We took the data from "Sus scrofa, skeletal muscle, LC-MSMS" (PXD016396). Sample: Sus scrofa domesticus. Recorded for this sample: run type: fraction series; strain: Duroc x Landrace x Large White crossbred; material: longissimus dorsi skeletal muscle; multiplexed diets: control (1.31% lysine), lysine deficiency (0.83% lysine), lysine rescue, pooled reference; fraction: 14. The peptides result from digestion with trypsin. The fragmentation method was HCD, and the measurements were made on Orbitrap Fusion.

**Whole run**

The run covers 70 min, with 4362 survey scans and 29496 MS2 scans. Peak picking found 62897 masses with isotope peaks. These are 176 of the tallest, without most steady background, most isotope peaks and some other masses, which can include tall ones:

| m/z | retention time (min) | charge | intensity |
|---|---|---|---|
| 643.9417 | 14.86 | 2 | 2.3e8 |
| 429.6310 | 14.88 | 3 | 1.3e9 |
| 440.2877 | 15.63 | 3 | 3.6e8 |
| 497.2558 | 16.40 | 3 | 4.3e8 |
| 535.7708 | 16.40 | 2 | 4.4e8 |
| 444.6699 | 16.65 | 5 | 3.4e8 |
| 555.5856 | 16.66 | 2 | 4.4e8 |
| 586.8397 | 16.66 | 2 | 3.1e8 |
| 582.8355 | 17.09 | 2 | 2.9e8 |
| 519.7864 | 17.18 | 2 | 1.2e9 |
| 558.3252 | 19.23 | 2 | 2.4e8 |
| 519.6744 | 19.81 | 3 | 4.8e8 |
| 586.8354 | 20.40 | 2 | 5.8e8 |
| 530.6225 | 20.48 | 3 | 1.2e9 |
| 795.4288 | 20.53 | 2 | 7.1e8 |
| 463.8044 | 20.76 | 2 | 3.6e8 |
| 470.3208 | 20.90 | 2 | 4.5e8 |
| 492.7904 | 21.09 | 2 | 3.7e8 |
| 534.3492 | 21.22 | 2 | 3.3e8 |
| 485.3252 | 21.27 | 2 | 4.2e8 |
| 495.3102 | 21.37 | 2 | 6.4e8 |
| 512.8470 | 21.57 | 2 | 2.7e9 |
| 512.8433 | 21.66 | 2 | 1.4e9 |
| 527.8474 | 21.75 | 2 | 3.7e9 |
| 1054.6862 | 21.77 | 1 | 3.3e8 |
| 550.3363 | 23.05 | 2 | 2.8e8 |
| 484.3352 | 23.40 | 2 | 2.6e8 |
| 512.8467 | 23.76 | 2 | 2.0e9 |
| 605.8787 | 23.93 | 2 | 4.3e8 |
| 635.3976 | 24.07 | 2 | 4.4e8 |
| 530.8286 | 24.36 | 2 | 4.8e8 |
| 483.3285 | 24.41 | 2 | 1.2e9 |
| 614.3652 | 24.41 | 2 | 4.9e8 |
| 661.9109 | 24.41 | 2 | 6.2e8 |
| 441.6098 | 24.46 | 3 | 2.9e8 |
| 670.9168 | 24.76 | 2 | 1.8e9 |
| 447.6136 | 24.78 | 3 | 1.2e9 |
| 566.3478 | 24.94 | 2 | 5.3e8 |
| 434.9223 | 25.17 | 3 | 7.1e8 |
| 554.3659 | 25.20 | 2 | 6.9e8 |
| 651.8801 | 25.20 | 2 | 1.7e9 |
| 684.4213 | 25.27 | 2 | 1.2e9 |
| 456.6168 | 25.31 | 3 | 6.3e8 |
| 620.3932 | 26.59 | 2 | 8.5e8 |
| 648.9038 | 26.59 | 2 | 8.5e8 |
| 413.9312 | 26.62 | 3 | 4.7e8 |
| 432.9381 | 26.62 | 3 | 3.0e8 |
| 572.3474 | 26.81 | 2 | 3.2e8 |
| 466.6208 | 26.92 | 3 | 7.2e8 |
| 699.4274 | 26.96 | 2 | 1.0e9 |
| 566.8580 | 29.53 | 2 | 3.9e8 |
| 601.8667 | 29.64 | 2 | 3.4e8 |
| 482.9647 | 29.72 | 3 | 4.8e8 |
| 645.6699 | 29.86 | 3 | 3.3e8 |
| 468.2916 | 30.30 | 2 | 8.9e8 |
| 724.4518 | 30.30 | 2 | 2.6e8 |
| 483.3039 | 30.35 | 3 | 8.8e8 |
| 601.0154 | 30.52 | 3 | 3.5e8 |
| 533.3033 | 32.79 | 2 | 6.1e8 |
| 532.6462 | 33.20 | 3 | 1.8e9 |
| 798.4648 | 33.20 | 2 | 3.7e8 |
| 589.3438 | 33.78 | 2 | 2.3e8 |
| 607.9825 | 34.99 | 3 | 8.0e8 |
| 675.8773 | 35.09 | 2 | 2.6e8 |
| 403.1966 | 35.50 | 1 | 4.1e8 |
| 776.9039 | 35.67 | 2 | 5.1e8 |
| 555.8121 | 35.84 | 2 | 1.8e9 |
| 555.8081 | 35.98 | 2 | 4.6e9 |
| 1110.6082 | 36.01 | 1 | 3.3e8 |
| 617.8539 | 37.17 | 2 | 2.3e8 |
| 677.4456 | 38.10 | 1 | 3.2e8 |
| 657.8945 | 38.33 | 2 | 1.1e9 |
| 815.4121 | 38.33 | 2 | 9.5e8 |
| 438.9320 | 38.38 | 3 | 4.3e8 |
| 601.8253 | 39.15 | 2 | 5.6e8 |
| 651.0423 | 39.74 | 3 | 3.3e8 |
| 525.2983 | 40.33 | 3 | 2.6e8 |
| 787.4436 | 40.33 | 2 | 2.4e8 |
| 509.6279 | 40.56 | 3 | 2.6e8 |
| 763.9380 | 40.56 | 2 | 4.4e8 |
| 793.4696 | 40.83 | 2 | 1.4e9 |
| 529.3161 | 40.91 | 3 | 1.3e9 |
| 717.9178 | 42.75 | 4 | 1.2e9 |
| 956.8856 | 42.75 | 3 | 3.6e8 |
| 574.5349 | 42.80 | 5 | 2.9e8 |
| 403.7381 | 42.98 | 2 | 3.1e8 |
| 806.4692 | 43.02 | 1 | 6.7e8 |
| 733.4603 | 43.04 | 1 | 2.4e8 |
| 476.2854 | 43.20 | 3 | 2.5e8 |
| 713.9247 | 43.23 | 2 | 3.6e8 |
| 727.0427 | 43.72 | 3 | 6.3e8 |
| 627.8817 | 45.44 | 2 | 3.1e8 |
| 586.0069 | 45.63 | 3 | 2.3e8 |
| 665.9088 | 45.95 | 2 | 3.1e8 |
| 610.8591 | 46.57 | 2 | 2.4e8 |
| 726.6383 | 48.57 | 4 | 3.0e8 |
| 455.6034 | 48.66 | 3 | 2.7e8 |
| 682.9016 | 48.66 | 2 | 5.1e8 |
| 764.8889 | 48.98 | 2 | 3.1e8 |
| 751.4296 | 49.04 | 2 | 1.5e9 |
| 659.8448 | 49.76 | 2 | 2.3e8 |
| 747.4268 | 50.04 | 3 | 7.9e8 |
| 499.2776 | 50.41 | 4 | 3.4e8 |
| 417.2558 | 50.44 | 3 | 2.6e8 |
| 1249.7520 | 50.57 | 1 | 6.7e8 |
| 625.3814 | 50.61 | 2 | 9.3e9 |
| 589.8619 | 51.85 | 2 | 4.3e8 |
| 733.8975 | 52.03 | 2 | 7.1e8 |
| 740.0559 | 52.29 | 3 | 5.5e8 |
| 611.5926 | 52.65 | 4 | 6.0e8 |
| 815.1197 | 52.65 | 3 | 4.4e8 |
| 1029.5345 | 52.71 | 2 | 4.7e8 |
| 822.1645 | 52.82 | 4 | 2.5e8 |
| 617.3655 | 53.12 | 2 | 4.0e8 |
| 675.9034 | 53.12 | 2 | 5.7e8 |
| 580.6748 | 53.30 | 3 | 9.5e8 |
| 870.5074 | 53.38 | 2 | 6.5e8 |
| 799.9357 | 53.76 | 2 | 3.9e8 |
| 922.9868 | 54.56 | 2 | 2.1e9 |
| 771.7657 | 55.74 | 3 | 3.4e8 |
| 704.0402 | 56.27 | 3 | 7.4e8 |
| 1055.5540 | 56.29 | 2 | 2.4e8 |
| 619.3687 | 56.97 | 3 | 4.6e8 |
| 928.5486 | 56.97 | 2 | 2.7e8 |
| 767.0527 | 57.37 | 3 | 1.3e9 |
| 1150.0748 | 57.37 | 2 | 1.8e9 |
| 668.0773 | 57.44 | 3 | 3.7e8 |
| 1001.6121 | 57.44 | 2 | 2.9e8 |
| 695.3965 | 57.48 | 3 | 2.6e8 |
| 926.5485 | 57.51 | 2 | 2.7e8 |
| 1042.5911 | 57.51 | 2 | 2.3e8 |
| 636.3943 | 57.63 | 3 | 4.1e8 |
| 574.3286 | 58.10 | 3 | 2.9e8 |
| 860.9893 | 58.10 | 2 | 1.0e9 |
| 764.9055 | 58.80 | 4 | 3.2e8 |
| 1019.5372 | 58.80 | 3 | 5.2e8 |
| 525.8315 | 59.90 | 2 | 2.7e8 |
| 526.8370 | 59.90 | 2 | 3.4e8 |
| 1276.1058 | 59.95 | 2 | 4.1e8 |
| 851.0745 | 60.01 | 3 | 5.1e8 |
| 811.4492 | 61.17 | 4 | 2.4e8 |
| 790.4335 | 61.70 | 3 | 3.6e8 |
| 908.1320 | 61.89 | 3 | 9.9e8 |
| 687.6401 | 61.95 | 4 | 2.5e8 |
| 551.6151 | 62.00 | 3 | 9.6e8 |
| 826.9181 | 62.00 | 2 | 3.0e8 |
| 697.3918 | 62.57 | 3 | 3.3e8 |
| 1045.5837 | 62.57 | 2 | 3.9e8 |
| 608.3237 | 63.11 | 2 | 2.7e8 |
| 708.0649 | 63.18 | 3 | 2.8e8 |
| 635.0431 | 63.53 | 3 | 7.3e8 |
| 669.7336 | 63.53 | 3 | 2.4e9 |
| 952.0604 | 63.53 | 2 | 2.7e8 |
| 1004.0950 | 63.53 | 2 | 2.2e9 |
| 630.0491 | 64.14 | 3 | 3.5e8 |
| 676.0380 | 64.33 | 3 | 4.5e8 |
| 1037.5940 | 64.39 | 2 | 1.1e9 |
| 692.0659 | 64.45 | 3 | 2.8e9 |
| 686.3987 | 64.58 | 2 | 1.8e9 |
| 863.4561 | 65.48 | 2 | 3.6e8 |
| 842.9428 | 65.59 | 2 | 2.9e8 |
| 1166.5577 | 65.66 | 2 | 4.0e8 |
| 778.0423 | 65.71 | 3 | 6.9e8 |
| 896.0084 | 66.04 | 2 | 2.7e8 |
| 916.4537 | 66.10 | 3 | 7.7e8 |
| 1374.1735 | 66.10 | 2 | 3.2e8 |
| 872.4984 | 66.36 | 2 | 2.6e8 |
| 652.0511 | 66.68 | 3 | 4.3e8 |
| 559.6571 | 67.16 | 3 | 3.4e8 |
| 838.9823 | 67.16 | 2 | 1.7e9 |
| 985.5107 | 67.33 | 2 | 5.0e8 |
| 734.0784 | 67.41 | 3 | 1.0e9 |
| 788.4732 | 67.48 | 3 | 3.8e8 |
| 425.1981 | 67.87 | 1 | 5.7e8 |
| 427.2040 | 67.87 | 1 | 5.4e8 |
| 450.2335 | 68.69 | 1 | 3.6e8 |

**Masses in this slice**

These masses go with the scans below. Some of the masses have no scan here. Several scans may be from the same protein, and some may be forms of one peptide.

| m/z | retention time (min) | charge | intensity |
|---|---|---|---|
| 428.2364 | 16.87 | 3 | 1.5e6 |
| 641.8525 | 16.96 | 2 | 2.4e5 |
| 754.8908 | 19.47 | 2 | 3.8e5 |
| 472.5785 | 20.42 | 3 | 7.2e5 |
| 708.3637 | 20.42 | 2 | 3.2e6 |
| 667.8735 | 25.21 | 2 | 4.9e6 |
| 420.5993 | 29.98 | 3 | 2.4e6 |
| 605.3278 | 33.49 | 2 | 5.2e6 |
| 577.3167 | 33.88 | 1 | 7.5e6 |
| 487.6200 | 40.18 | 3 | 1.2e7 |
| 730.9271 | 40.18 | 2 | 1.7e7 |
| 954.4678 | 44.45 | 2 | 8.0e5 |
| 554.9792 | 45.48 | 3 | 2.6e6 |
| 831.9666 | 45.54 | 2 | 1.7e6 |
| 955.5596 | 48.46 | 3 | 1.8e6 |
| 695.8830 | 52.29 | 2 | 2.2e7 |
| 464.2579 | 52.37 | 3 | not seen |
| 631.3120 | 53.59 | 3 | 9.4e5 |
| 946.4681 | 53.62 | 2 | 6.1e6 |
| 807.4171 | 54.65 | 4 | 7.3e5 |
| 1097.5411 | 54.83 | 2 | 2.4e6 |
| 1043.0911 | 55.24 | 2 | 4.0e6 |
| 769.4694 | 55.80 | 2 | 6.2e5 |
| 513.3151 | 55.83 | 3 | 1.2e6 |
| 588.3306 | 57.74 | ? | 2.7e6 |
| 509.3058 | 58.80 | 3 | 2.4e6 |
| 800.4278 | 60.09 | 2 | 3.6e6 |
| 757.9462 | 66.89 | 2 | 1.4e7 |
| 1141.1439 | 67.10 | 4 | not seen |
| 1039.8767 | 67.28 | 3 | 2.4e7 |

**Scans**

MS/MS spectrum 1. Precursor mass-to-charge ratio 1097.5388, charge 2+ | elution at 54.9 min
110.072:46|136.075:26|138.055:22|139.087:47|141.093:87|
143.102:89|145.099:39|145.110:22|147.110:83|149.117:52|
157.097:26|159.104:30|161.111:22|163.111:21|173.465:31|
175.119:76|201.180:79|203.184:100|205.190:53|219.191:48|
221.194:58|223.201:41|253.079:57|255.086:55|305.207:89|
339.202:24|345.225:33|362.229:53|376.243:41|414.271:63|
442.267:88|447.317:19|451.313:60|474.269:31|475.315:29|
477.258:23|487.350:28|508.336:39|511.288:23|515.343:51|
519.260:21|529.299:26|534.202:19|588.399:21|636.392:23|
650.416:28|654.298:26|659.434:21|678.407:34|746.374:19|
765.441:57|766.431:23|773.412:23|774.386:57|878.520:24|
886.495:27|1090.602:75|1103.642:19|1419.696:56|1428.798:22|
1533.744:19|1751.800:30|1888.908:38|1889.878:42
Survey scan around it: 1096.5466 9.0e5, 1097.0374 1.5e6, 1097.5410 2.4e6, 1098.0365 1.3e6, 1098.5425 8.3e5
Annotation: 175.119 -> y1; 345.225 -> y3; 474.269 -> y4; 773.412 -> y7; 886.495 -> y8; 1419.696 -> y12; 1533.744 -> y13; 1751.800 -> y15; 442.267 -> b1; 529.299 -> b2; 774.386 -> b4; 654.298 -> b8(2+); 511.288 -> b2-H2O; 414.271 -> a1; 534.202 -> int PFC(cam)E; 110.072 -> Imm-H
Best hit: (itraq8)-HSMNPFC(cam)EIAVEEAVR via the M+1 peak (high)
Protein: Electron transfer flavoprotein subunit beta (ETFB, Q6UAQ8)

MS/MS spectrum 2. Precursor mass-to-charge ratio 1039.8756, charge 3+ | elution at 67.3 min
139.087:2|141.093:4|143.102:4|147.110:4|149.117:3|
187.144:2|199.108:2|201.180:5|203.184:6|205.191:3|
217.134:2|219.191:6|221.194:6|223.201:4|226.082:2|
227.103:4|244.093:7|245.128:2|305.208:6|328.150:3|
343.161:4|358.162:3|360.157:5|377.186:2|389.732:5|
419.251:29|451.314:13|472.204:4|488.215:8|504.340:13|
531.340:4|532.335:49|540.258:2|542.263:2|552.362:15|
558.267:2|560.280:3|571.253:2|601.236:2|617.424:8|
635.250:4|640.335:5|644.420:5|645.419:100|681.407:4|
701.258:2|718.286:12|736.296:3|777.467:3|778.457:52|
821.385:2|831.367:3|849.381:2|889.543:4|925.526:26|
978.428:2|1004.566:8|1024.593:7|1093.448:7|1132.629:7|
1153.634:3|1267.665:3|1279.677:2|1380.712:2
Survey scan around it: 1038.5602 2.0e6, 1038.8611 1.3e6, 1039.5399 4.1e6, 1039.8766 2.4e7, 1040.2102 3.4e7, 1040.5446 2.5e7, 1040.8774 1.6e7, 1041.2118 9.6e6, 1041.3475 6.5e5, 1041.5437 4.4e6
Annotation: 451.314 -> y1; 552.362 -> y2; 681.407 -> y3; 778.457 -> y4; 389.732 -> y4(2+); 925.526 -> y5; 1024.593 -> y6; 1153.634 -> y7; 1267.665 -> y8; 419.251 -> b1; 532.335 -> b2; 645.419 -> b3; 889.543 -> b5; 1004.566 -> b6; 1132.629 -> b7; 1279.677 -> b8; 1380.712 -> b9; 504.340 -> a2; 617.424 -> a3; 199.108 -> int PE-CO; 217.134 -> int PF-CO; 227.103 -> int PE; 244.093 -> int DQ; 245.128 -> int PF; 328.150 -> int PET; 343.161 -> int DLN; 358.162 -> int IED; 472.204 -> int EDLN; 488.215 -> int PFDQ; 635.250 -> int PFDQM(ox); 736.296 -> int PFDQM(ox)T
Best hit: (itraq8)-NIIPFDQM(ox)TIEDLNEVFPETK(itraq8) (high)
Protein: ATP synthase peripheral stalk subunit d, mitochondrial (ATP5PD, A0A8D0MU98)

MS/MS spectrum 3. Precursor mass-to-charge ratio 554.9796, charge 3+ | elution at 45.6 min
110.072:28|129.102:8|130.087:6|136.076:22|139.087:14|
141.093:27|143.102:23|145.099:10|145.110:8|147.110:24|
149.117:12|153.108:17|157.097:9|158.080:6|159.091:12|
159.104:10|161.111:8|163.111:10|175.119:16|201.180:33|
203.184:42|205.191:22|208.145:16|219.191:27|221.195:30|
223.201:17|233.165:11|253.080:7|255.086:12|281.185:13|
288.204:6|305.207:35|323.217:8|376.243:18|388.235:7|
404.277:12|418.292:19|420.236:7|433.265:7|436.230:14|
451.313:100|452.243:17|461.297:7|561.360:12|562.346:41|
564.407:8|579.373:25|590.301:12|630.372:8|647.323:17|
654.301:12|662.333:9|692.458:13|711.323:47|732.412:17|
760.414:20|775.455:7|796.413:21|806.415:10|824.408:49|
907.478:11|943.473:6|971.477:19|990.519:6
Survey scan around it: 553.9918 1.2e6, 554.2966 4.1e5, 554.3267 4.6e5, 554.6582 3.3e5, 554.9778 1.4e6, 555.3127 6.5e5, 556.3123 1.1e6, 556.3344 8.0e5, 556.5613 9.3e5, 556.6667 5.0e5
Annotation: 451.313 -> y1; 579.373 -> y2; 692.458 -> y3; 452.243 -> b1; 654.301 -> b3; 711.323 -> b4; 824.408 -> b5; 971.477 -> b6; 561.360 -> y2-H2O; 562.346 -> y2-NH3; 590.301 -> b3-CH4SO; 647.323 -> b4-CH4SO; 760.414 -> b5-CH4SO; 907.478 -> b6-CH4SO; 796.413 -> a5
Best hit: (itraq8)-M(ox)SDGLFLQK(itraq8) (high)
Protein: Isocitrate dehydrogenase [NAD] subunit alpha, mitochondrial (IDH3A, P56471)

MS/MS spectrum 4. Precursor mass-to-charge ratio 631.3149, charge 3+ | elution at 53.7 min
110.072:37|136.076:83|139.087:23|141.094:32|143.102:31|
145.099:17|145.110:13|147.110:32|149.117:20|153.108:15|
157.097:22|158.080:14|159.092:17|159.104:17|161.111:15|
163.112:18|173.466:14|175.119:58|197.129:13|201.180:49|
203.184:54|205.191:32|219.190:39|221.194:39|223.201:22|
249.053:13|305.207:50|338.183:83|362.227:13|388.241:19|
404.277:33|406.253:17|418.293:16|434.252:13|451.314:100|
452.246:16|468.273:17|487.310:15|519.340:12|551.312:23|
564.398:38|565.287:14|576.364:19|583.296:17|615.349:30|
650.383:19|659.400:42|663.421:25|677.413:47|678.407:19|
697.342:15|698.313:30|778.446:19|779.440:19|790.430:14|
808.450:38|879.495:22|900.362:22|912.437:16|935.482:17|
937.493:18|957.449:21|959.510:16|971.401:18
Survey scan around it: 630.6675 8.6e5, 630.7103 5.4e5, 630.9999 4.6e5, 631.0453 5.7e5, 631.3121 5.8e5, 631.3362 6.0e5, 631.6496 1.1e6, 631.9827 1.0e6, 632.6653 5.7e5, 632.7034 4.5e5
Annotation: 175.119 -> y1; 338.183 -> y2; 698.313 -> y6; 900.362 -> y8; 971.401 -> y9; 406.253 -> b1; 519.340 -> b2; 576.364 -> b3; 677.413 -> b4; 808.450 -> b5; 659.400 -> b4-H2O; 790.430 -> b5-H2O; 136.076 -> Imm-Y
Best hit: (itraq8)-TLGTMIASDTSGDYR (high)
Protein: Annexin (ANXA7, A0A8D1H0T0)

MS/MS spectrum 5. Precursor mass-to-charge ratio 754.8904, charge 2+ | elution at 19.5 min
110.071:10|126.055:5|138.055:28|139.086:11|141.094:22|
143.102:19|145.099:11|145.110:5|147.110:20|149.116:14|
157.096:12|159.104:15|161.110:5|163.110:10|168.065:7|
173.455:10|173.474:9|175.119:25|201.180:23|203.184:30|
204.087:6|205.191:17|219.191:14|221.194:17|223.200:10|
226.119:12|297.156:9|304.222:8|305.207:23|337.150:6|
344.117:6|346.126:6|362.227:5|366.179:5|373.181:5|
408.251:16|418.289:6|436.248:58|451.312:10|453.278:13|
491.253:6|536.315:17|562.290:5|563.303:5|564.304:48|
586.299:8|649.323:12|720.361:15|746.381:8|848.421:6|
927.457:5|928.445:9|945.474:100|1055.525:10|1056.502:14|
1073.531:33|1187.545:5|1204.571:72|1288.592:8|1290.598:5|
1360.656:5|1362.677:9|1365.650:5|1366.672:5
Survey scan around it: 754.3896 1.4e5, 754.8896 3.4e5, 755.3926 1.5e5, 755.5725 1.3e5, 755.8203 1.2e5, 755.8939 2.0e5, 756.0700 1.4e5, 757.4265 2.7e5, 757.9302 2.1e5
Annotation: 175.119 -> y1; 491.253 -> y4; 562.290 -> y5; 649.323 -> y6; 720.361 -> y7; 848.421 -> y8; 945.474 -> y9; 1073.531 -> y10; 436.248 -> b1; 564.304 -> b2; 373.181 -> y3-NH3; 927.457 -> y9-H2O; 928.445 -> y9-NH3; 1055.525 -> y10-H2O; 1056.502 -> y10-NH3; 408.251 -> a1; 536.315 -> a2; 746.381 -> parent-NH3(2+); 226.119 -> int QP; 297.156 -> int PQA
Best hit: (itraq8)-MQPQASATSQR (high)
Protein: SLAIN motif family member 2 (SLAIN2, A0A4X1UKL6)

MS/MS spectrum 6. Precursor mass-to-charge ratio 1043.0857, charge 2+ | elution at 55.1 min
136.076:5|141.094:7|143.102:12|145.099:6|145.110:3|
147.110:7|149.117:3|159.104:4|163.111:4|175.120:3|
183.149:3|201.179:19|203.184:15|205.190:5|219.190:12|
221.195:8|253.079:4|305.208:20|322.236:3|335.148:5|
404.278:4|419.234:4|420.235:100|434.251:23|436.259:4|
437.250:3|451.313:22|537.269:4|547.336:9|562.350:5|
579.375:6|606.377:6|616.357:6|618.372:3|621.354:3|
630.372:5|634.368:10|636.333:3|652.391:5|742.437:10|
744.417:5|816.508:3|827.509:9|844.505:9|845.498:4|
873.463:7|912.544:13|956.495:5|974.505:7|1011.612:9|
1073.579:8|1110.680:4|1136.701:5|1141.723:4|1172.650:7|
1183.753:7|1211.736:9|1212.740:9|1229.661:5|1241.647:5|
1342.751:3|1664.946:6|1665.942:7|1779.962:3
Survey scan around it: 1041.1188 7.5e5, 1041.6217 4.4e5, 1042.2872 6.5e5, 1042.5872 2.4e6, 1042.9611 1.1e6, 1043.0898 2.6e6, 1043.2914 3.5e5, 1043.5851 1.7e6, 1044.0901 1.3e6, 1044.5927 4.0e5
Annotation: 451.313 -> y1; 579.375 -> y2; 742.437 -> y3; 912.544 -> y5; 1011.612 -> y6; 1110.680 -> y7; 1211.736 -> y8; 606.377 -> y8(2+); 1664.946 -> y12; 420.235 -> b1; 630.372 -> b3; 744.417 -> b4; 873.463 -> b5; 974.505 -> b6; 1073.579 -> b7; 1172.650 -> b8; 1229.661 -> b9; 1342.751 -> b10; 562.350 -> y2-NH3; 547.336 -> y7-NH3(2+); 956.495 -> b6-H2O; 136.076 -> Imm-Y; 1212.740 -> y8+i; 1665.942 -> y12+i
Best hit: (itraq8)-DPLNETVVGLYQK(itraq8) via the M+1 peak (fairly high); alternatively (itraq8)-ELSPLPESYLSNK(itraq8) (very low)
Protein: Myosin-1 (MYH1, Q9TV61) (or a close relative)

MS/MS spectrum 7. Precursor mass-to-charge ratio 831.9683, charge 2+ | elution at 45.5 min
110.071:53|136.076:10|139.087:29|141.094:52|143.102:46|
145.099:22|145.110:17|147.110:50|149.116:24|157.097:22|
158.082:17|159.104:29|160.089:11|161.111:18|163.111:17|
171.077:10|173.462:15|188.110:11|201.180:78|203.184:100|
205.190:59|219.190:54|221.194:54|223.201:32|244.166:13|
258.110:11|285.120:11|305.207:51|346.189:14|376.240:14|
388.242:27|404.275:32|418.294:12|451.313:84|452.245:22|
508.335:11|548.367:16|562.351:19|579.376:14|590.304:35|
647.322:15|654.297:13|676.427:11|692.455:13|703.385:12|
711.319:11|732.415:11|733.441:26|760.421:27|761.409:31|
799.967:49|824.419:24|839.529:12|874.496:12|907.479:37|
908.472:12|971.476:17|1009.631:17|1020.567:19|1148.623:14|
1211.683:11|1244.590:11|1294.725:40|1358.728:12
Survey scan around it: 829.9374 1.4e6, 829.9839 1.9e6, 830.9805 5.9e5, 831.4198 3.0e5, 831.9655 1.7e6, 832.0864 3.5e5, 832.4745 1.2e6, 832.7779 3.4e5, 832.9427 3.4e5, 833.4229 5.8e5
The same neutral mass as scan 3, in a different charge state and at about the same time. Recurring here: scan 3's b1, b3, b4, b5, b6, y1, y2 and y3.
Annotation: 451.313 -> y1; 579.376 -> y2; 692.455 -> y3; 839.529 -> y4; 1009.631 -> y6; 1211.683 -> y8; 452.245 -> b1; 654.297 -> b3; 711.319 -> b4; 824.419 -> b5; 971.476 -> b6; 562.351 -> y2-NH3; 590.304 -> b3-CH4SO; 647.322 -> b4-CH4SO; 907.479 -> b6-CH4SO; 1148.623 -> b8-CH4SO; 799.967 -> parent-CH4SO(2+)
Best hit: (itraq8)-M(ox)SDGLFLQK(itraq8) (high)
Protein: Isocitrate dehydrogenase [NAD] subunit alpha, mitochondrial (IDH3A, P56471)

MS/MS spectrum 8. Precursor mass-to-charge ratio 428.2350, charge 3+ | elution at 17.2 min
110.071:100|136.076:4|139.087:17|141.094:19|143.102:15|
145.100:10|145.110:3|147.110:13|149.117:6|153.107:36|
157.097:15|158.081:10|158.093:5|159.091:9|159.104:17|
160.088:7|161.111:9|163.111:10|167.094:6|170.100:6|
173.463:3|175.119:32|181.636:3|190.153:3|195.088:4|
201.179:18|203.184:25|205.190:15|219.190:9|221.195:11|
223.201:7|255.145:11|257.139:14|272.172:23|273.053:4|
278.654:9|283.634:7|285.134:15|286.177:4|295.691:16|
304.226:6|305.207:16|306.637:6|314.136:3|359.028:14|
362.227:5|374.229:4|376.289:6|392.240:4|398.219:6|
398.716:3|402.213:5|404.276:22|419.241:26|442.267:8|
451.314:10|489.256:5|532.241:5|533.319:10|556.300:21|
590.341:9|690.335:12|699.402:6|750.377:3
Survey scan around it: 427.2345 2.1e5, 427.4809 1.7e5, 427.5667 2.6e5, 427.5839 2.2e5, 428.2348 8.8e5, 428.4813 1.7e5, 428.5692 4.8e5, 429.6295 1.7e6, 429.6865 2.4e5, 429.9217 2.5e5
Annotation: 175.119 -> y1; 272.172 -> y2; 419.241 -> y3; 556.300 -> y4; 278.654 -> y4(2+); 750.377 -> y6; 404.276 -> b1; 533.319 -> b2; 590.341 -> b3; 158.093 -> y1-NH3; 255.145 -> y2-NH3; 402.213 -> y3-NH3; 376.289 -> a1; 110.071 -> Imm-H
Best hit: (itraq8)-VEGHHFPR (high)
Protein: Aminoacylase-1 (ACY1, P37111)

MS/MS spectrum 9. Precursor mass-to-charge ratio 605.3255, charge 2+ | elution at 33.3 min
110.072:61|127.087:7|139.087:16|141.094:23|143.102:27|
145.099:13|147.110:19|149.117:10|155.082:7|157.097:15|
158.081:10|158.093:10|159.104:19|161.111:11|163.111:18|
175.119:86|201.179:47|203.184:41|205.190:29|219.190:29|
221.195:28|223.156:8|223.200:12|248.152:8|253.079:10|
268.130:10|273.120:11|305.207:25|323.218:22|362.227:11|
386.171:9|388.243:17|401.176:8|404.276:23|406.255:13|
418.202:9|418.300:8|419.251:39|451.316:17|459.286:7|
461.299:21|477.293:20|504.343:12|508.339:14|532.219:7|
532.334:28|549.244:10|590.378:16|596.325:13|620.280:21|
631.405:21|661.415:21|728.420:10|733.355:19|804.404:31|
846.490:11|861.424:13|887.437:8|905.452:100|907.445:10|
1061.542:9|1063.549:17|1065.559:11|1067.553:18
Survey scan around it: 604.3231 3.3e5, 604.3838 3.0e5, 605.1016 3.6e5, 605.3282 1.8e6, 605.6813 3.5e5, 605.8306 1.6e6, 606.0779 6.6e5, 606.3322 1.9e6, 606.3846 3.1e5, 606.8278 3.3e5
Annotation: 175.119 -> y1; 418.202 -> y4; 549.244 -> y5; 620.280 -> y6; 733.355 -> y7; 804.404 -> y8; 406.255 -> b1; 477.293 -> b2; 590.378 -> b3; 661.415 -> b4; 158.093 -> y1-NH3; 273.120 -> y2-NH3; 401.176 -> y4-NH3; 532.219 -> y5-NH3; 459.286 -> b2-H2O; 596.325 -> parent-H2O(2+)
Best hit: (itraq8)-TALAMGADR (high)
Protein: Electron transfer flavoprotein subunit beta (ETFB, Q6UAQ8)

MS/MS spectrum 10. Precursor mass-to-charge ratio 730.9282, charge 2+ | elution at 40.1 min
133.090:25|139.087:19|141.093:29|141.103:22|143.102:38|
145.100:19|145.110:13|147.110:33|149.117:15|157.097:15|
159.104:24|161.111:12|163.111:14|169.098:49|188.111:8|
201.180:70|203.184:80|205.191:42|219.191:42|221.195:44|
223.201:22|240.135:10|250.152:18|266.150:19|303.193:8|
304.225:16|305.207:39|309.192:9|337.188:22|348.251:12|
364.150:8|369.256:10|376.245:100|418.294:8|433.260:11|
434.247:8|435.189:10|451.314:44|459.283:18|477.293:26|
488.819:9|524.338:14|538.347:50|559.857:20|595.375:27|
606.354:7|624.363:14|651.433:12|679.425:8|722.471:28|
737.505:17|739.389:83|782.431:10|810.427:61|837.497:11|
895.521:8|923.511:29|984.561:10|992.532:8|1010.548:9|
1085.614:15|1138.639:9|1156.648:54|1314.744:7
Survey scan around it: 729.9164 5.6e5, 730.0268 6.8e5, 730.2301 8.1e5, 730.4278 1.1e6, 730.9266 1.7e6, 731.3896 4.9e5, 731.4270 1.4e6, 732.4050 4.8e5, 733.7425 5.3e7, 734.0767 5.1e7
Annotation: 451.314 -> y1; 538.347 -> y2; 651.433 -> y3; 722.471 -> y4; 837.497 -> y5; 984.561 -> y6; 1085.614 -> y7; 376.245 -> b1; 477.293 -> b2; 624.363 -> b3; 739.389 -> b4; 810.427 -> b5; 923.511 -> b6; 1010.548 -> b7; 459.283 -> b2-H2O; 606.354 -> b3-H2O; 992.532 -> b7-H2O; 348.251 -> a1; 782.431 -> a5; 895.521 -> a6; 364.150 -> int TFD; 435.189 -> int TFDA
Best hit: (itraq8)-ATFDAISK(itraq8) (high)
Protein: Small ribosomal subunit protein uS5 (RPS2, A0A8D0NC99)

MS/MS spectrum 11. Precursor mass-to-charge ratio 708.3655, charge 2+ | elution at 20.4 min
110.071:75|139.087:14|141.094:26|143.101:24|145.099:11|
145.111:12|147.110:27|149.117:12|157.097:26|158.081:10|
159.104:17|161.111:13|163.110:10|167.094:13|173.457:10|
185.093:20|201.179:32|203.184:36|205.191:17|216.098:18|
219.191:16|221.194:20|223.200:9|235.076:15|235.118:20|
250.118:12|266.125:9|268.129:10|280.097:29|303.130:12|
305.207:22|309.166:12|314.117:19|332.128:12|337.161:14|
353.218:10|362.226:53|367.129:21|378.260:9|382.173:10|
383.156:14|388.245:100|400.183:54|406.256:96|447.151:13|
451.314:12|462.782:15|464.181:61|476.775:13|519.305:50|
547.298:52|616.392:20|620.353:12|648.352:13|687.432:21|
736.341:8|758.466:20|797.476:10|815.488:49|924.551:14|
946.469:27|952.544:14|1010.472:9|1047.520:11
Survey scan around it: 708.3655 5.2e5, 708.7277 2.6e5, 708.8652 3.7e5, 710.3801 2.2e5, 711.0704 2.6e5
Annotation: 280.097 -> y2; 367.129 -> y3; 464.181 -> y4; 1010.472 -> y10; 406.256 -> b1; 616.392 -> b3; 687.432 -> b4; 758.466 -> b5; 815.488 -> b6; 952.544 -> b7; 476.775 -> b7(2+); 216.098 -> y2-CH4SO; 303.130 -> y3-CH4SO; 400.183 -> y4-CH4SO; 447.151 -> y4-NH3; 946.469 -> y10-CH4SO; 797.476 -> b6-H2O; 378.260 -> a1; 924.551 -> a7; 266.125 -> int AGH; 314.117 -> int PSM(ox)-H2O; 332.128 -> int PSM(ox); 337.161 -> int AAGH; 353.218 -> int PIAA; 547.298 -> int PIAAGH; 110.071 -> Imm-H
Best hit: (itraq8)-TPIAAGHPSM(ox)N (high)
Protein: Isocitrate dehydrogenase [NAD] subunit alpha, mitochondrial (IDH3A, P56471)

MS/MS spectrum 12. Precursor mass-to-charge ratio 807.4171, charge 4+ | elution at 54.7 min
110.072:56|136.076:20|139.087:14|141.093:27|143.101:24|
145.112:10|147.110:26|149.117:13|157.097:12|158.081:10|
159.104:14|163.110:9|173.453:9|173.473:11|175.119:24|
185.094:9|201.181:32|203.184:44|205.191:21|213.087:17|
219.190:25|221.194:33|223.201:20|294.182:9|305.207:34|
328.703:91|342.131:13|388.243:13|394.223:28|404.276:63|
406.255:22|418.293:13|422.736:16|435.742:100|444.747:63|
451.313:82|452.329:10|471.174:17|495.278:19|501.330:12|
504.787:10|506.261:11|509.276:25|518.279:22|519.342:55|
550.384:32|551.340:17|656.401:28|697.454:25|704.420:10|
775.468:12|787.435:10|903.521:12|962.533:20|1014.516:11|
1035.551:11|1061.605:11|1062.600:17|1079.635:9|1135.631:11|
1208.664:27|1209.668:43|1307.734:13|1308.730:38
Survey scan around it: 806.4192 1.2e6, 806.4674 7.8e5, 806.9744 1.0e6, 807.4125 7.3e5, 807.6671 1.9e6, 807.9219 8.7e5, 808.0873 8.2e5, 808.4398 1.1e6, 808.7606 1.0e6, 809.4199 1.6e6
Annotation: 451.313 -> y1; 550.384 -> y2; 697.454 -> y3; 406.255 -> b1; 519.342 -> b2; 656.401 -> b3; 328.703 -> b3(2+); 787.435 -> b4; 394.223 -> b4(2+); 444.747 -> b5(2+); 1035.551 -> b6; 518.279 -> b6(2+); 1079.635 -> y7-CH4SO; 501.330 -> b2-H2O; 435.742 -> b5-H2O(2+); 509.276 -> b6-H2O(2+); 157.097 -> int VG; 213.087 -> int PD; 110.072 -> Imm-H
Best hit: (itraq8)-TIHMTFVPDEEVGGHQGM(ox)ELFVK(itraq8) via the M+1 peak (medium); alternatively (itraq8)-TIHMTFVP(ox)DEEVGGHQGMELFVK(itraq8) via the M+1 peak (very low)
Protein: Aminoacylase-1 (ACY1, P37111)

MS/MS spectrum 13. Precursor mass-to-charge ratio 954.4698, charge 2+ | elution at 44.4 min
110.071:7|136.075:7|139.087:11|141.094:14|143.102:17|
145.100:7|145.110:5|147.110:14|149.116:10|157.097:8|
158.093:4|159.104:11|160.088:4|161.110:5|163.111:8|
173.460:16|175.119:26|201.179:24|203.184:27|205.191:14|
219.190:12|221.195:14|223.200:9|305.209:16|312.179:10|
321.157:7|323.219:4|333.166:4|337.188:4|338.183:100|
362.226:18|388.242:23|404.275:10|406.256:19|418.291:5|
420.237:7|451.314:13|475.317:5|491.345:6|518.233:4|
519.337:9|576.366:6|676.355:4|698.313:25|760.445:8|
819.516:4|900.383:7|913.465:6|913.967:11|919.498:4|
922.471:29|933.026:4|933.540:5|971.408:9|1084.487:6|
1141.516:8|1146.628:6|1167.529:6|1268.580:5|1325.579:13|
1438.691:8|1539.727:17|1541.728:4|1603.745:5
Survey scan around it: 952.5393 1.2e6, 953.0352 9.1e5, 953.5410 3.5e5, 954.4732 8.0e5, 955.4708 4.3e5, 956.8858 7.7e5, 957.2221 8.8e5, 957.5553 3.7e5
Compared with scan 4, the neutral mass is about 16.00 Da heavier. The peaks in common include that scan's b1, b2, b3, y1, y2, y6, y8 and y9.
Annotation: 175.119 -> y1; 338.183 -> y2; 698.313 -> y6; 900.383 -> y8; 971.408 -> y9; 1084.487 -> y10; 406.256 -> b1; 519.337 -> b2; 576.366 -> b3; 158.093 -> y1-NH3; 321.157 -> y2-NH3; 1167.529 -> y11-CH4SO; 1268.580 -> y12-CH4SO; 1438.691 -> y14-CH4SO; 1146.628 -> b9-CH4SO; 491.345 -> a2; 922.471 -> parent-CH4SO(2+); 136.075 -> Imm-Y
Best hit: (itraq8)-TLGTM(ox)IASDTSGDYR (high)
Protein: Annexin (ANXA7, A0A8D1H0T0)

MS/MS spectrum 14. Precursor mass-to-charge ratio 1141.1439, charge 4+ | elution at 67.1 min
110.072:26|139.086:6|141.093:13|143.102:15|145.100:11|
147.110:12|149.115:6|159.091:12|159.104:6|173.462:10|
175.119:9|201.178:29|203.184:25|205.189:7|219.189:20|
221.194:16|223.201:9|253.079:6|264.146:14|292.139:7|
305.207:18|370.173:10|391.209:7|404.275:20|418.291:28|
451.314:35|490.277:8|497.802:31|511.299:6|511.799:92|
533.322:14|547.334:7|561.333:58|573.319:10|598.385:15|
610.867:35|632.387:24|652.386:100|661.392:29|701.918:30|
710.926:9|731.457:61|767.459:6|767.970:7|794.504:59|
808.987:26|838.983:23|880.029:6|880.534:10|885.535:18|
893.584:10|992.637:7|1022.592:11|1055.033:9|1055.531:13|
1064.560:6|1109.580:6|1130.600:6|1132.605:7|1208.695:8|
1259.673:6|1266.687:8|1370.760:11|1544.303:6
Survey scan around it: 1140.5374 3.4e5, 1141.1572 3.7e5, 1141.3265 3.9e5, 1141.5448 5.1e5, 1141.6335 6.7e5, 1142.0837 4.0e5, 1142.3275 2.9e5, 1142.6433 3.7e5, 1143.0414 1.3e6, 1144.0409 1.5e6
Annotation: 451.314 -> y1; 598.385 -> y2; 794.504 -> y4; 893.584 -> y5; 992.637 -> y6; 1370.760 -> y23(2+); 404.275 -> b1; 533.322 -> b2; 632.387 -> b3; 731.457 -> b4; 885.535 -> b6; 1022.592 -> b7; 511.799 -> b7(2+); 561.333 -> b8(2+); 610.867 -> b9(2+); 661.392 -> b10(2+); 710.926 -> b11(2+); 767.459 -> b12(2+); 652.386 -> b10-H2O(2+); 701.918 -> b11-H2O(2+); 808.987 -> b13-H2O(2+); 292.139 -> int PGH; 370.173 -> int PGTN; 391.209 -> int VPGH; 490.277 -> int PGHVV; 110.072 -> Imm-H; 159.091 -> Imm-W
Best hit: (itraq8)-VEVVPGHVVTVLTWPGTNPTLSSILLNSHTDVVPVFK(itraq8) via the M+1 peak (fairly high)
Protein: Aminoacylase-1 (ACY1, P37111)

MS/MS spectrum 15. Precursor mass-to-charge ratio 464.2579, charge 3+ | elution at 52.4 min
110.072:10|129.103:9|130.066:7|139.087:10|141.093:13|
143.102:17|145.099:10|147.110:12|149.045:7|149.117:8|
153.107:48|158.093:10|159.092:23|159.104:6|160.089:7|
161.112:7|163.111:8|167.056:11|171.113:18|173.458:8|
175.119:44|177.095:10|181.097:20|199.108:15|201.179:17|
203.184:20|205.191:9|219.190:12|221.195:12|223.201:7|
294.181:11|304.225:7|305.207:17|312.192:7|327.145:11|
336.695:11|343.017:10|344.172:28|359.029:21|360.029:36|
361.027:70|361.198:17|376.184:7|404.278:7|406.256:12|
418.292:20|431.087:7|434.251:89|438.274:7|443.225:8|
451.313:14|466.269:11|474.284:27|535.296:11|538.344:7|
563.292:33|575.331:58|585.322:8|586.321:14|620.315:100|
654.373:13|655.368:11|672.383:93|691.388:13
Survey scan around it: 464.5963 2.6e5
Annotation: 175.119 -> y1; 361.198 -> y2; 474.284 -> y3; 575.331 -> y4; 672.383 -> y5; 336.695 -> y5(2+); 434.251 -> b1; 563.292 -> b2; 620.315 -> b3; 158.093 -> y1-NH3; 344.172 -> y2-NH3; 654.373 -> y5-H2O; 406.256 -> a1; 535.296 -> a2; 171.113 -> int PT-CO; 181.097 -> int PT-H2O; 199.108 -> int PT; 294.181 -> int PTL-H2O; 312.192 -> int PTL; 159.092 -> Imm-W
Best hit: (itraq8)-EEGVPTLWR (high)
Protein: Mitochondrial 2-oxoglutarate/malate carrier protein (SLC25A11, F1RFX9)

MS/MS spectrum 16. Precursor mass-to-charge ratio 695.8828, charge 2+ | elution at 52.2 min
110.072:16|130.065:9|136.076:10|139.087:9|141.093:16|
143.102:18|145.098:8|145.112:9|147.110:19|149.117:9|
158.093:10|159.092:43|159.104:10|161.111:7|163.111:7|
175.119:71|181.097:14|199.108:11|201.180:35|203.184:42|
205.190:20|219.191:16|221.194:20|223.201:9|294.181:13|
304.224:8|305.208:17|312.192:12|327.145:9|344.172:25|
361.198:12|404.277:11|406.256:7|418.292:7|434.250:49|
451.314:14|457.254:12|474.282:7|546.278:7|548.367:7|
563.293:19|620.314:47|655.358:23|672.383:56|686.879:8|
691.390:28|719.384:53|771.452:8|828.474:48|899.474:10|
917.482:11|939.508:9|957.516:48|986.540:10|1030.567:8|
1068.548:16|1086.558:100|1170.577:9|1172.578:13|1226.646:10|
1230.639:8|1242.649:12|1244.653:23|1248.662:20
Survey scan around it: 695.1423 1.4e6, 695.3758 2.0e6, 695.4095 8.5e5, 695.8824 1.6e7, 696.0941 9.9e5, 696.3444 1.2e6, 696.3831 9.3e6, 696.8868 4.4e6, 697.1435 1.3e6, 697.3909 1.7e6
The same neutral mass as scan 15, in a different charge state and at about the same time. Recurring here: that scan's b1, b2, b3, y1, y2, y3 and y5.
Annotation: 175.119 -> y1; 361.198 -> y2; 474.282 -> y3; 672.383 -> y5; 771.452 -> y6; 828.474 -> y7; 957.516 -> y8; 434.250 -> b1; 563.293 -> b2; 620.314 -> b3; 719.384 -> b4; 917.482 -> b6; 1030.567 -> b7; 158.093 -> y1-NH3; 344.172 -> y2-NH3; 457.254 -> y3-NH3; 655.358 -> y5-NH3; 939.508 -> y8-H2O; 899.474 -> b6-H2O; 406.256 -> a1; 691.390 -> a4; 686.879 -> parent-H2O(2+); 181.097 -> int PT-H2O; 199.108 -> int PT; 294.181 -> int PTL-H2O; 312.192 -> int PTL; 159.092 -> Imm-W
Best hit: (itraq8)-EEGVPTLWR (high)
Protein: Mitochondrial 2-oxoglutarate/malate carrier protein (SLC25A11, F1RFX9)

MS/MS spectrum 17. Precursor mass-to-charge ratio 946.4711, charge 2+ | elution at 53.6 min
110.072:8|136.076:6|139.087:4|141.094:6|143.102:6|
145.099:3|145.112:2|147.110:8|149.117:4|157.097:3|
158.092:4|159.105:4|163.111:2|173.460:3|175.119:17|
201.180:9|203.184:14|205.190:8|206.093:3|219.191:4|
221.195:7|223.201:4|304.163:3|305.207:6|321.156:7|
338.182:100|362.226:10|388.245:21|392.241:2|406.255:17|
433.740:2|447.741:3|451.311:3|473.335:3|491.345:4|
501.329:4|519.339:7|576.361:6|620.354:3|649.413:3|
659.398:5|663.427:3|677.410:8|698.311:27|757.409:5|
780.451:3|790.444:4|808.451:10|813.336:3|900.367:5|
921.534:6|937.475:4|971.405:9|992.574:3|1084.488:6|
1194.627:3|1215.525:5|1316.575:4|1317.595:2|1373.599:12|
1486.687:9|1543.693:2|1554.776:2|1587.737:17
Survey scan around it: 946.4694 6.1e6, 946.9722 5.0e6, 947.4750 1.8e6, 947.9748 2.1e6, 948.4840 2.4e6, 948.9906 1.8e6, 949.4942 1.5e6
Same neutral mass as scan 4, at another charge and at about the same time. Shared peaks include scan 4's b3, b4, b5, y1, y2, y6, y8 and y9.
Annotation: 175.119 -> y1; 338.182 -> y2; 698.311 -> y6; 813.336 -> y7; 900.367 -> y8; 971.405 -> y9; 1084.488 -> y10; 1215.525 -> y11; 1316.575 -> y12; 1373.599 -> y13; 1486.687 -> y14; 406.255 -> b1; 519.339 -> b2; 576.361 -> b3; 677.410 -> b4; 808.451 -> b5; 921.534 -> b6; 992.574 -> b7; 1194.627 -> b9; 1554.776 -> b13; 158.092 -> y1-NH3; 321.156 -> y2-NH3; 501.329 -> b2-H2O; 659.398 -> b4-H2O; 790.444 -> b5-H2O; 491.345 -> a2; 649.413 -> a4; 937.475 -> parent-H2O(2+); 136.076 -> Imm-Y
Best hit: (itraq8)-TLGTMIASDTSGDYR (high)
Protein: Annexin (ANXA7, A0A8D1H0T0)

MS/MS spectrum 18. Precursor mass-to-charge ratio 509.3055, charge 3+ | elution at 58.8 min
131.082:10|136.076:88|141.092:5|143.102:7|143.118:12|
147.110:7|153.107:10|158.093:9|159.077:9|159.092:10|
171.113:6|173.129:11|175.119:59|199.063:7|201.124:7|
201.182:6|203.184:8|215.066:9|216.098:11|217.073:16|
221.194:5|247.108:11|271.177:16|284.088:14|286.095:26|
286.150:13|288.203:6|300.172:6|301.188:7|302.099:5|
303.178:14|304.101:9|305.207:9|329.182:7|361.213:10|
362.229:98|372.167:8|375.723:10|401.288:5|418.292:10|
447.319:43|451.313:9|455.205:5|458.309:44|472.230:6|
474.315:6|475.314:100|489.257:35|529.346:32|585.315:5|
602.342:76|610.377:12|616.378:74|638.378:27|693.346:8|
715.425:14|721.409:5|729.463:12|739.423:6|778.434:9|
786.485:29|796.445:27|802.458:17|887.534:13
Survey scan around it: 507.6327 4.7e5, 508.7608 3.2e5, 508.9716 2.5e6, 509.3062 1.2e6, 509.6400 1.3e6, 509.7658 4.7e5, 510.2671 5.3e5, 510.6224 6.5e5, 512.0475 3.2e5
Annotation: 175.119 -> y1; 288.203 -> y2; 401.288 -> y3; 458.309 -> y4; 529.346 -> y5; 616.378 -> y6; 729.463 -> y7; 786.485 -> y8; 887.534 -> y9; 475.314 -> b2; 638.378 -> b3; 739.423 -> b4; 796.445 -> b5; 158.093 -> y1-NH3; 271.177 -> y2-NH3; 778.434 -> b5-H2O; 447.319 -> a2; 131.082 -> int TG-CO; 143.118 -> int GL-CO; 159.077 -> int TG; 171.113 -> int GL; 173.129 -> int LS-CO; 201.124 -> int LS; 216.098 -> int SAG; 329.182 -> int GLSA; 136.076 -> Imm-Y
Best hit: (itraq8)-GIYTGLSAGLLR via the M+1 peak (high)
Protein: Mitochondrial 2-oxoglutarate/malate carrier protein (SLC25A11, F1RFX9)

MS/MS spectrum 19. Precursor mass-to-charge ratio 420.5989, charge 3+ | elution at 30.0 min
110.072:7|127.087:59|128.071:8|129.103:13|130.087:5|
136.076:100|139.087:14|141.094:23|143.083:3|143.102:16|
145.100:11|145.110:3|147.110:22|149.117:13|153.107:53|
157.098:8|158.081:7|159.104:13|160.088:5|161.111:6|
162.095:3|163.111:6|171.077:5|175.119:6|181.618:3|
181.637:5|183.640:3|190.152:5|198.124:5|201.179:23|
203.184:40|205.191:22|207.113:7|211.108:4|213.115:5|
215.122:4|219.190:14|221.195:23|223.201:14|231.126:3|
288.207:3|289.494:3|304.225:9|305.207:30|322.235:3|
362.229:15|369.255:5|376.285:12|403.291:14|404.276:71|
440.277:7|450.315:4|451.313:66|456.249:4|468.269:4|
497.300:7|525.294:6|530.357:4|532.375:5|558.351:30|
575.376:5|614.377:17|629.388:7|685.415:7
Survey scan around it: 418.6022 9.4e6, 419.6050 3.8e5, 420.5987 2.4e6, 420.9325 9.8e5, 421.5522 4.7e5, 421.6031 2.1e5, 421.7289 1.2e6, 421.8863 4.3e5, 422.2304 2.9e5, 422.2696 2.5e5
Annotation: none
Best hit: unassigned

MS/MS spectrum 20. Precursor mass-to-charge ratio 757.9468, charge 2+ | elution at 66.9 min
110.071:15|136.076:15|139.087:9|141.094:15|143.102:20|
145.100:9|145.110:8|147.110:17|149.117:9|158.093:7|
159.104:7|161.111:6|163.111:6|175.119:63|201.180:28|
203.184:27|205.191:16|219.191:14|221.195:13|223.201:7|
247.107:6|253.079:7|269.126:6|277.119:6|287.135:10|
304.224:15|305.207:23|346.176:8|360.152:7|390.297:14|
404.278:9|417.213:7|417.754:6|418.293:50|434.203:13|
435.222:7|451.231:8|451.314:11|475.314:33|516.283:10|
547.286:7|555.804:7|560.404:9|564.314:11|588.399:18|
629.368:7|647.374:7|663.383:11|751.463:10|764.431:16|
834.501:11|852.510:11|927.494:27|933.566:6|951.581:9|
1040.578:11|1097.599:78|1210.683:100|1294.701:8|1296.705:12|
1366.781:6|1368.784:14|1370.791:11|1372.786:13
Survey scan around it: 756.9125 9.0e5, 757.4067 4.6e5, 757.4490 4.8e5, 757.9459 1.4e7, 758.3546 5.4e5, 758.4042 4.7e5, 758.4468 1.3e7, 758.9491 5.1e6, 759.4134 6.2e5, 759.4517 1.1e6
Annotation: 175.119 -> y1; 451.231 -> y3; 564.314 -> y4; 663.383 -> y5; 764.431 -> y6; 927.494 -> y7; 1040.578 -> y8; 1097.599 -> y9; 418.293 -> b1; 475.314 -> b2; 588.399 -> b3; 751.463 -> b4; 852.510 -> b5; 951.581 -> b6; 158.093 -> y1-NH3; 287.135 -> y2-NH3; 434.203 -> y3-NH3; 547.286 -> y4-NH3; 834.501 -> b5-H2O; 933.566 -> b6-H2O; 390.297 -> a1; 560.404 -> a3; 277.119 -> int FE; 435.222 -> int GIYT; 136.076 -> Imm-Y
Best hit: (itraq8)-LGIYTVLFER (high)
Protein: Mitochondrial 2-oxoglutarate/malate carrier protein (SLC25A11, F1RFX9)

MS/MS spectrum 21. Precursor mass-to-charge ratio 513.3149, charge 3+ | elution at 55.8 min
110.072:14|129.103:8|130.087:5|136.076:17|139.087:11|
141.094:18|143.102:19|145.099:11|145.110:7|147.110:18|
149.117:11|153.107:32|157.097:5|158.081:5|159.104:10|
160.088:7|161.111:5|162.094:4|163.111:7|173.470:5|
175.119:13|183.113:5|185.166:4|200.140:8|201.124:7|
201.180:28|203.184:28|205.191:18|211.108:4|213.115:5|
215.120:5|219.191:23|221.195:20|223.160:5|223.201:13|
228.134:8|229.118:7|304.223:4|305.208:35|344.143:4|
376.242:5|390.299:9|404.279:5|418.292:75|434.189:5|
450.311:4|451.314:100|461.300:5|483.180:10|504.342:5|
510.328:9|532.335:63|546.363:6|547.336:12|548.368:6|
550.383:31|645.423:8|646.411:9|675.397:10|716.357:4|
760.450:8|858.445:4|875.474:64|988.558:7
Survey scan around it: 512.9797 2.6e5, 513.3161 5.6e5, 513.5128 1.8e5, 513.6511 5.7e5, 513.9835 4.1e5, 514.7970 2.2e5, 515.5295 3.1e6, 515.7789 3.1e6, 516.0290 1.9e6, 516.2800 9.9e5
Annotation: 451.314 -> y1; 550.383 -> y2; 418.292 -> b1; 532.335 -> b2; 645.423 -> b3; 760.450 -> b4; 875.474 -> b5; 988.558 -> b6; 858.445 -> b5-NH3; 390.299 -> a1; 504.342 -> a2; 200.140 -> int NI-CO; 201.124 -> int ID-CO; 228.134 -> int NI; 229.118 -> int ID; 344.143 -> int IDD
Best hit: (itraq8)-INIDDLVK(itraq8) (high)
Protein: Mitochondrial proton/calcium exchanger protein (A0A4X1T0Y5)

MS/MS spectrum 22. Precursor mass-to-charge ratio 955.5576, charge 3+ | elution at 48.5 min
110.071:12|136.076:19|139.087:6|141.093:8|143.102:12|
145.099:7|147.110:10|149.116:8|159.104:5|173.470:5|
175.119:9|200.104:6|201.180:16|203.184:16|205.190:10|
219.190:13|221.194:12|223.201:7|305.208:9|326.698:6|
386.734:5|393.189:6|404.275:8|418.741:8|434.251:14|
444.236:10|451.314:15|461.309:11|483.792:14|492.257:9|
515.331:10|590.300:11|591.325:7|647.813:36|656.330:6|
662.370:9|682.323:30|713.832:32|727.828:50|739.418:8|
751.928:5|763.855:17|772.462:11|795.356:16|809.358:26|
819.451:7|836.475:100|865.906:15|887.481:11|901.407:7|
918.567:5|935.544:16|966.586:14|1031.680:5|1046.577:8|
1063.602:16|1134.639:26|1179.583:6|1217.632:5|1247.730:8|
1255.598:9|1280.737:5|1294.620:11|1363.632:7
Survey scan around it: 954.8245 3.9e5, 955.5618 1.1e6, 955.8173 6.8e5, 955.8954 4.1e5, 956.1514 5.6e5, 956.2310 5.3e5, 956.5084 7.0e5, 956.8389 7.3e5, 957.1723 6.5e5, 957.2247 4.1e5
Annotation: 451.314 -> y1; 326.698 -> y3(2+); 434.251 -> y5(2+); 1063.602 -> y13(2+); 739.418 -> b4; 1179.583 -> y8-NH3; 590.300 -> y8-NH3(2+); 136.076 -> Imm-Y; 305.208 -> intact tag
Best hit: (itraq8)-LASYLEK(itraq8)VRSLEQSNSK(itraq8) (very low)
Protein: Keratin, type I cytoskeletal 20 (KRT20, Q29218) (or a close relative), if the peptide is right

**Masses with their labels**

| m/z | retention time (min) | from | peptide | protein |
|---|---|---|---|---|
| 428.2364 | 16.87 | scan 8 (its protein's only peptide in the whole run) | (itraq8)-VEGHHFPR | ACY1 (rests on one peptide) |
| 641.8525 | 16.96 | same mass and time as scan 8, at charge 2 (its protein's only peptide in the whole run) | (itraq8)-VEGHHFPR | ACY1 (rests on one peptide) |
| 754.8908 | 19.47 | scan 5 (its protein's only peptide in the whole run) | (itraq8)-MQPQASATSQR | SLAIN2 (rests on one peptide) |
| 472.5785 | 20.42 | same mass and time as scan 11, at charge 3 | (itraq8)-TPIAAGHPSM(ox)N | IDH3A |
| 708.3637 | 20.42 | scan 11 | (itraq8)-TPIAAGHPSM(ox)N | IDH3A |
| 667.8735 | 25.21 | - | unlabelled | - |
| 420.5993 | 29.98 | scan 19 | unlabelled | - |
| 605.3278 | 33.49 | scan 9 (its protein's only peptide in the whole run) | (itraq8)-TALAMGADR | ETFB (rests on one peptide) |
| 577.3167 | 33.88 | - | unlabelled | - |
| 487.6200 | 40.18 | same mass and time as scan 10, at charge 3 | (itraq8)-ATFDAISK(itraq8) | RPS2 |
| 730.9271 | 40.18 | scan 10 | (itraq8)-ATFDAISK(itraq8) | RPS2 |
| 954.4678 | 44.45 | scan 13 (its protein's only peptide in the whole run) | (itraq8)-TLGTM(ox)IASDTSGDYR | ANXA7 (rests on one peptide) |
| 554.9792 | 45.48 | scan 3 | (itraq8)-M(ox)SDGLFLQK(itraq8) | IDH3A |
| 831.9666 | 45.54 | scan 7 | (itraq8)-M(ox)SDGLFLQK(itraq8) | IDH3A |
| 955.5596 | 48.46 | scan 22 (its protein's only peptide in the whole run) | (itraq8)-LASYLEK(itraq8)VRSLEQSNSK(itraq8) (only a guess) | KRT20 (or a close relative), if the peptide is right (rests on one peptide) |
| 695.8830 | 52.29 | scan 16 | (itraq8)-EEGVPTLWR | SLC25A11 |
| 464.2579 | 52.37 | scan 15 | (itraq8)-EEGVPTLWR | SLC25A11 |
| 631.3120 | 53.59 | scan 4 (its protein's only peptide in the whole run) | (itraq8)-TLGTMIASDTSGDYR | ANXA7 (rests on one peptide) |
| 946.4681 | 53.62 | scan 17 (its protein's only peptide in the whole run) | (itraq8)-TLGTMIASDTSGDYR | ANXA7 (rests on one peptide) |
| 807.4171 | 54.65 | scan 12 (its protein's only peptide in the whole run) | (itraq8)-TIHMTFVPDEEVGGHQGM(ox)ELFVK(itraq8) via the M+1 peak (site uncertain) | ACY1 (rests on one peptide) |
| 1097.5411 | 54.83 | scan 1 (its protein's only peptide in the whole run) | (itraq8)-HSMNPFC(cam)EIAVEEAVR via the M+1 peak | ETFB (rests on one peptide) |
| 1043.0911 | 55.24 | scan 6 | (itraq8)-DPLNETVVGLYQK(itraq8) via the M+1 peak | MYH1 (or a close relative) |
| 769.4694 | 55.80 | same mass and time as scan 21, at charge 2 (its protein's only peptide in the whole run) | (itraq8)-INIDDLVK(itraq8) | Mitochondrial proton/calcium exchanger protein (A0A4X1T0Y5) (rests on one peptide) |
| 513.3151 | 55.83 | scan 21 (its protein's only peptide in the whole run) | (itraq8)-INIDDLVK(itraq8) | Mitochondrial proton/calcium exchanger protein (A0A4X1T0Y5) (rests on one peptide) |
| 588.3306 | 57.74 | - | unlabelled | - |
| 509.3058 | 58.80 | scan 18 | (itraq8)-GIYTGLSAGLLR via the M+1 peak | SLC25A11 |
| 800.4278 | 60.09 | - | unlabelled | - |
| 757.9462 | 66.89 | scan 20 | (itraq8)-LGIYTVLFER | SLC25A11 |
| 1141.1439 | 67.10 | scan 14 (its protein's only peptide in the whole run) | (itraq8)-VEVVPGHVVTVLTWPGTNPTLSSILLNSHTDVVPVFK(itraq8) via the M+1 peak | ACY1 (rests on one peptide) |
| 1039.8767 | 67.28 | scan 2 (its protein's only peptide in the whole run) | (itraq8)-NIIPFDQM(ox)TIEDLNEVFPETK(itraq8) | ATP5PD (rests on one peptide) |

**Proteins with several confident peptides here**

- Scans 1 and 9: 2 peptides of Electron transfer flavoprotein subunit beta (ETFB, Q6UAQ8). These scans cover residues 36-51 and 77-85 of its 255 residues.
- Scans 3, 7 and 11: 2 peptides of Isocitrate dehydrogenase [NAD] subunit alpha, mitochondrial (IDH3A, P56471). These scans cover residues 101-111 and 206-214 of its 366 residues.
- Scans 8, 12 and 14: 3 peptides of Aminoacylase-1 (ACY1, P37111). These scans cover residues 52-88 and 130-160 of its 407 residues.
- Scans 15, 16, 18 and 20: 3 peptides of Mitochondrial 2-oxoglutarate/malate carrier protein (SLC25A11, F1RFX9). These scans cover residues 98-109, 118-127 and 193-201 of its 333 residues.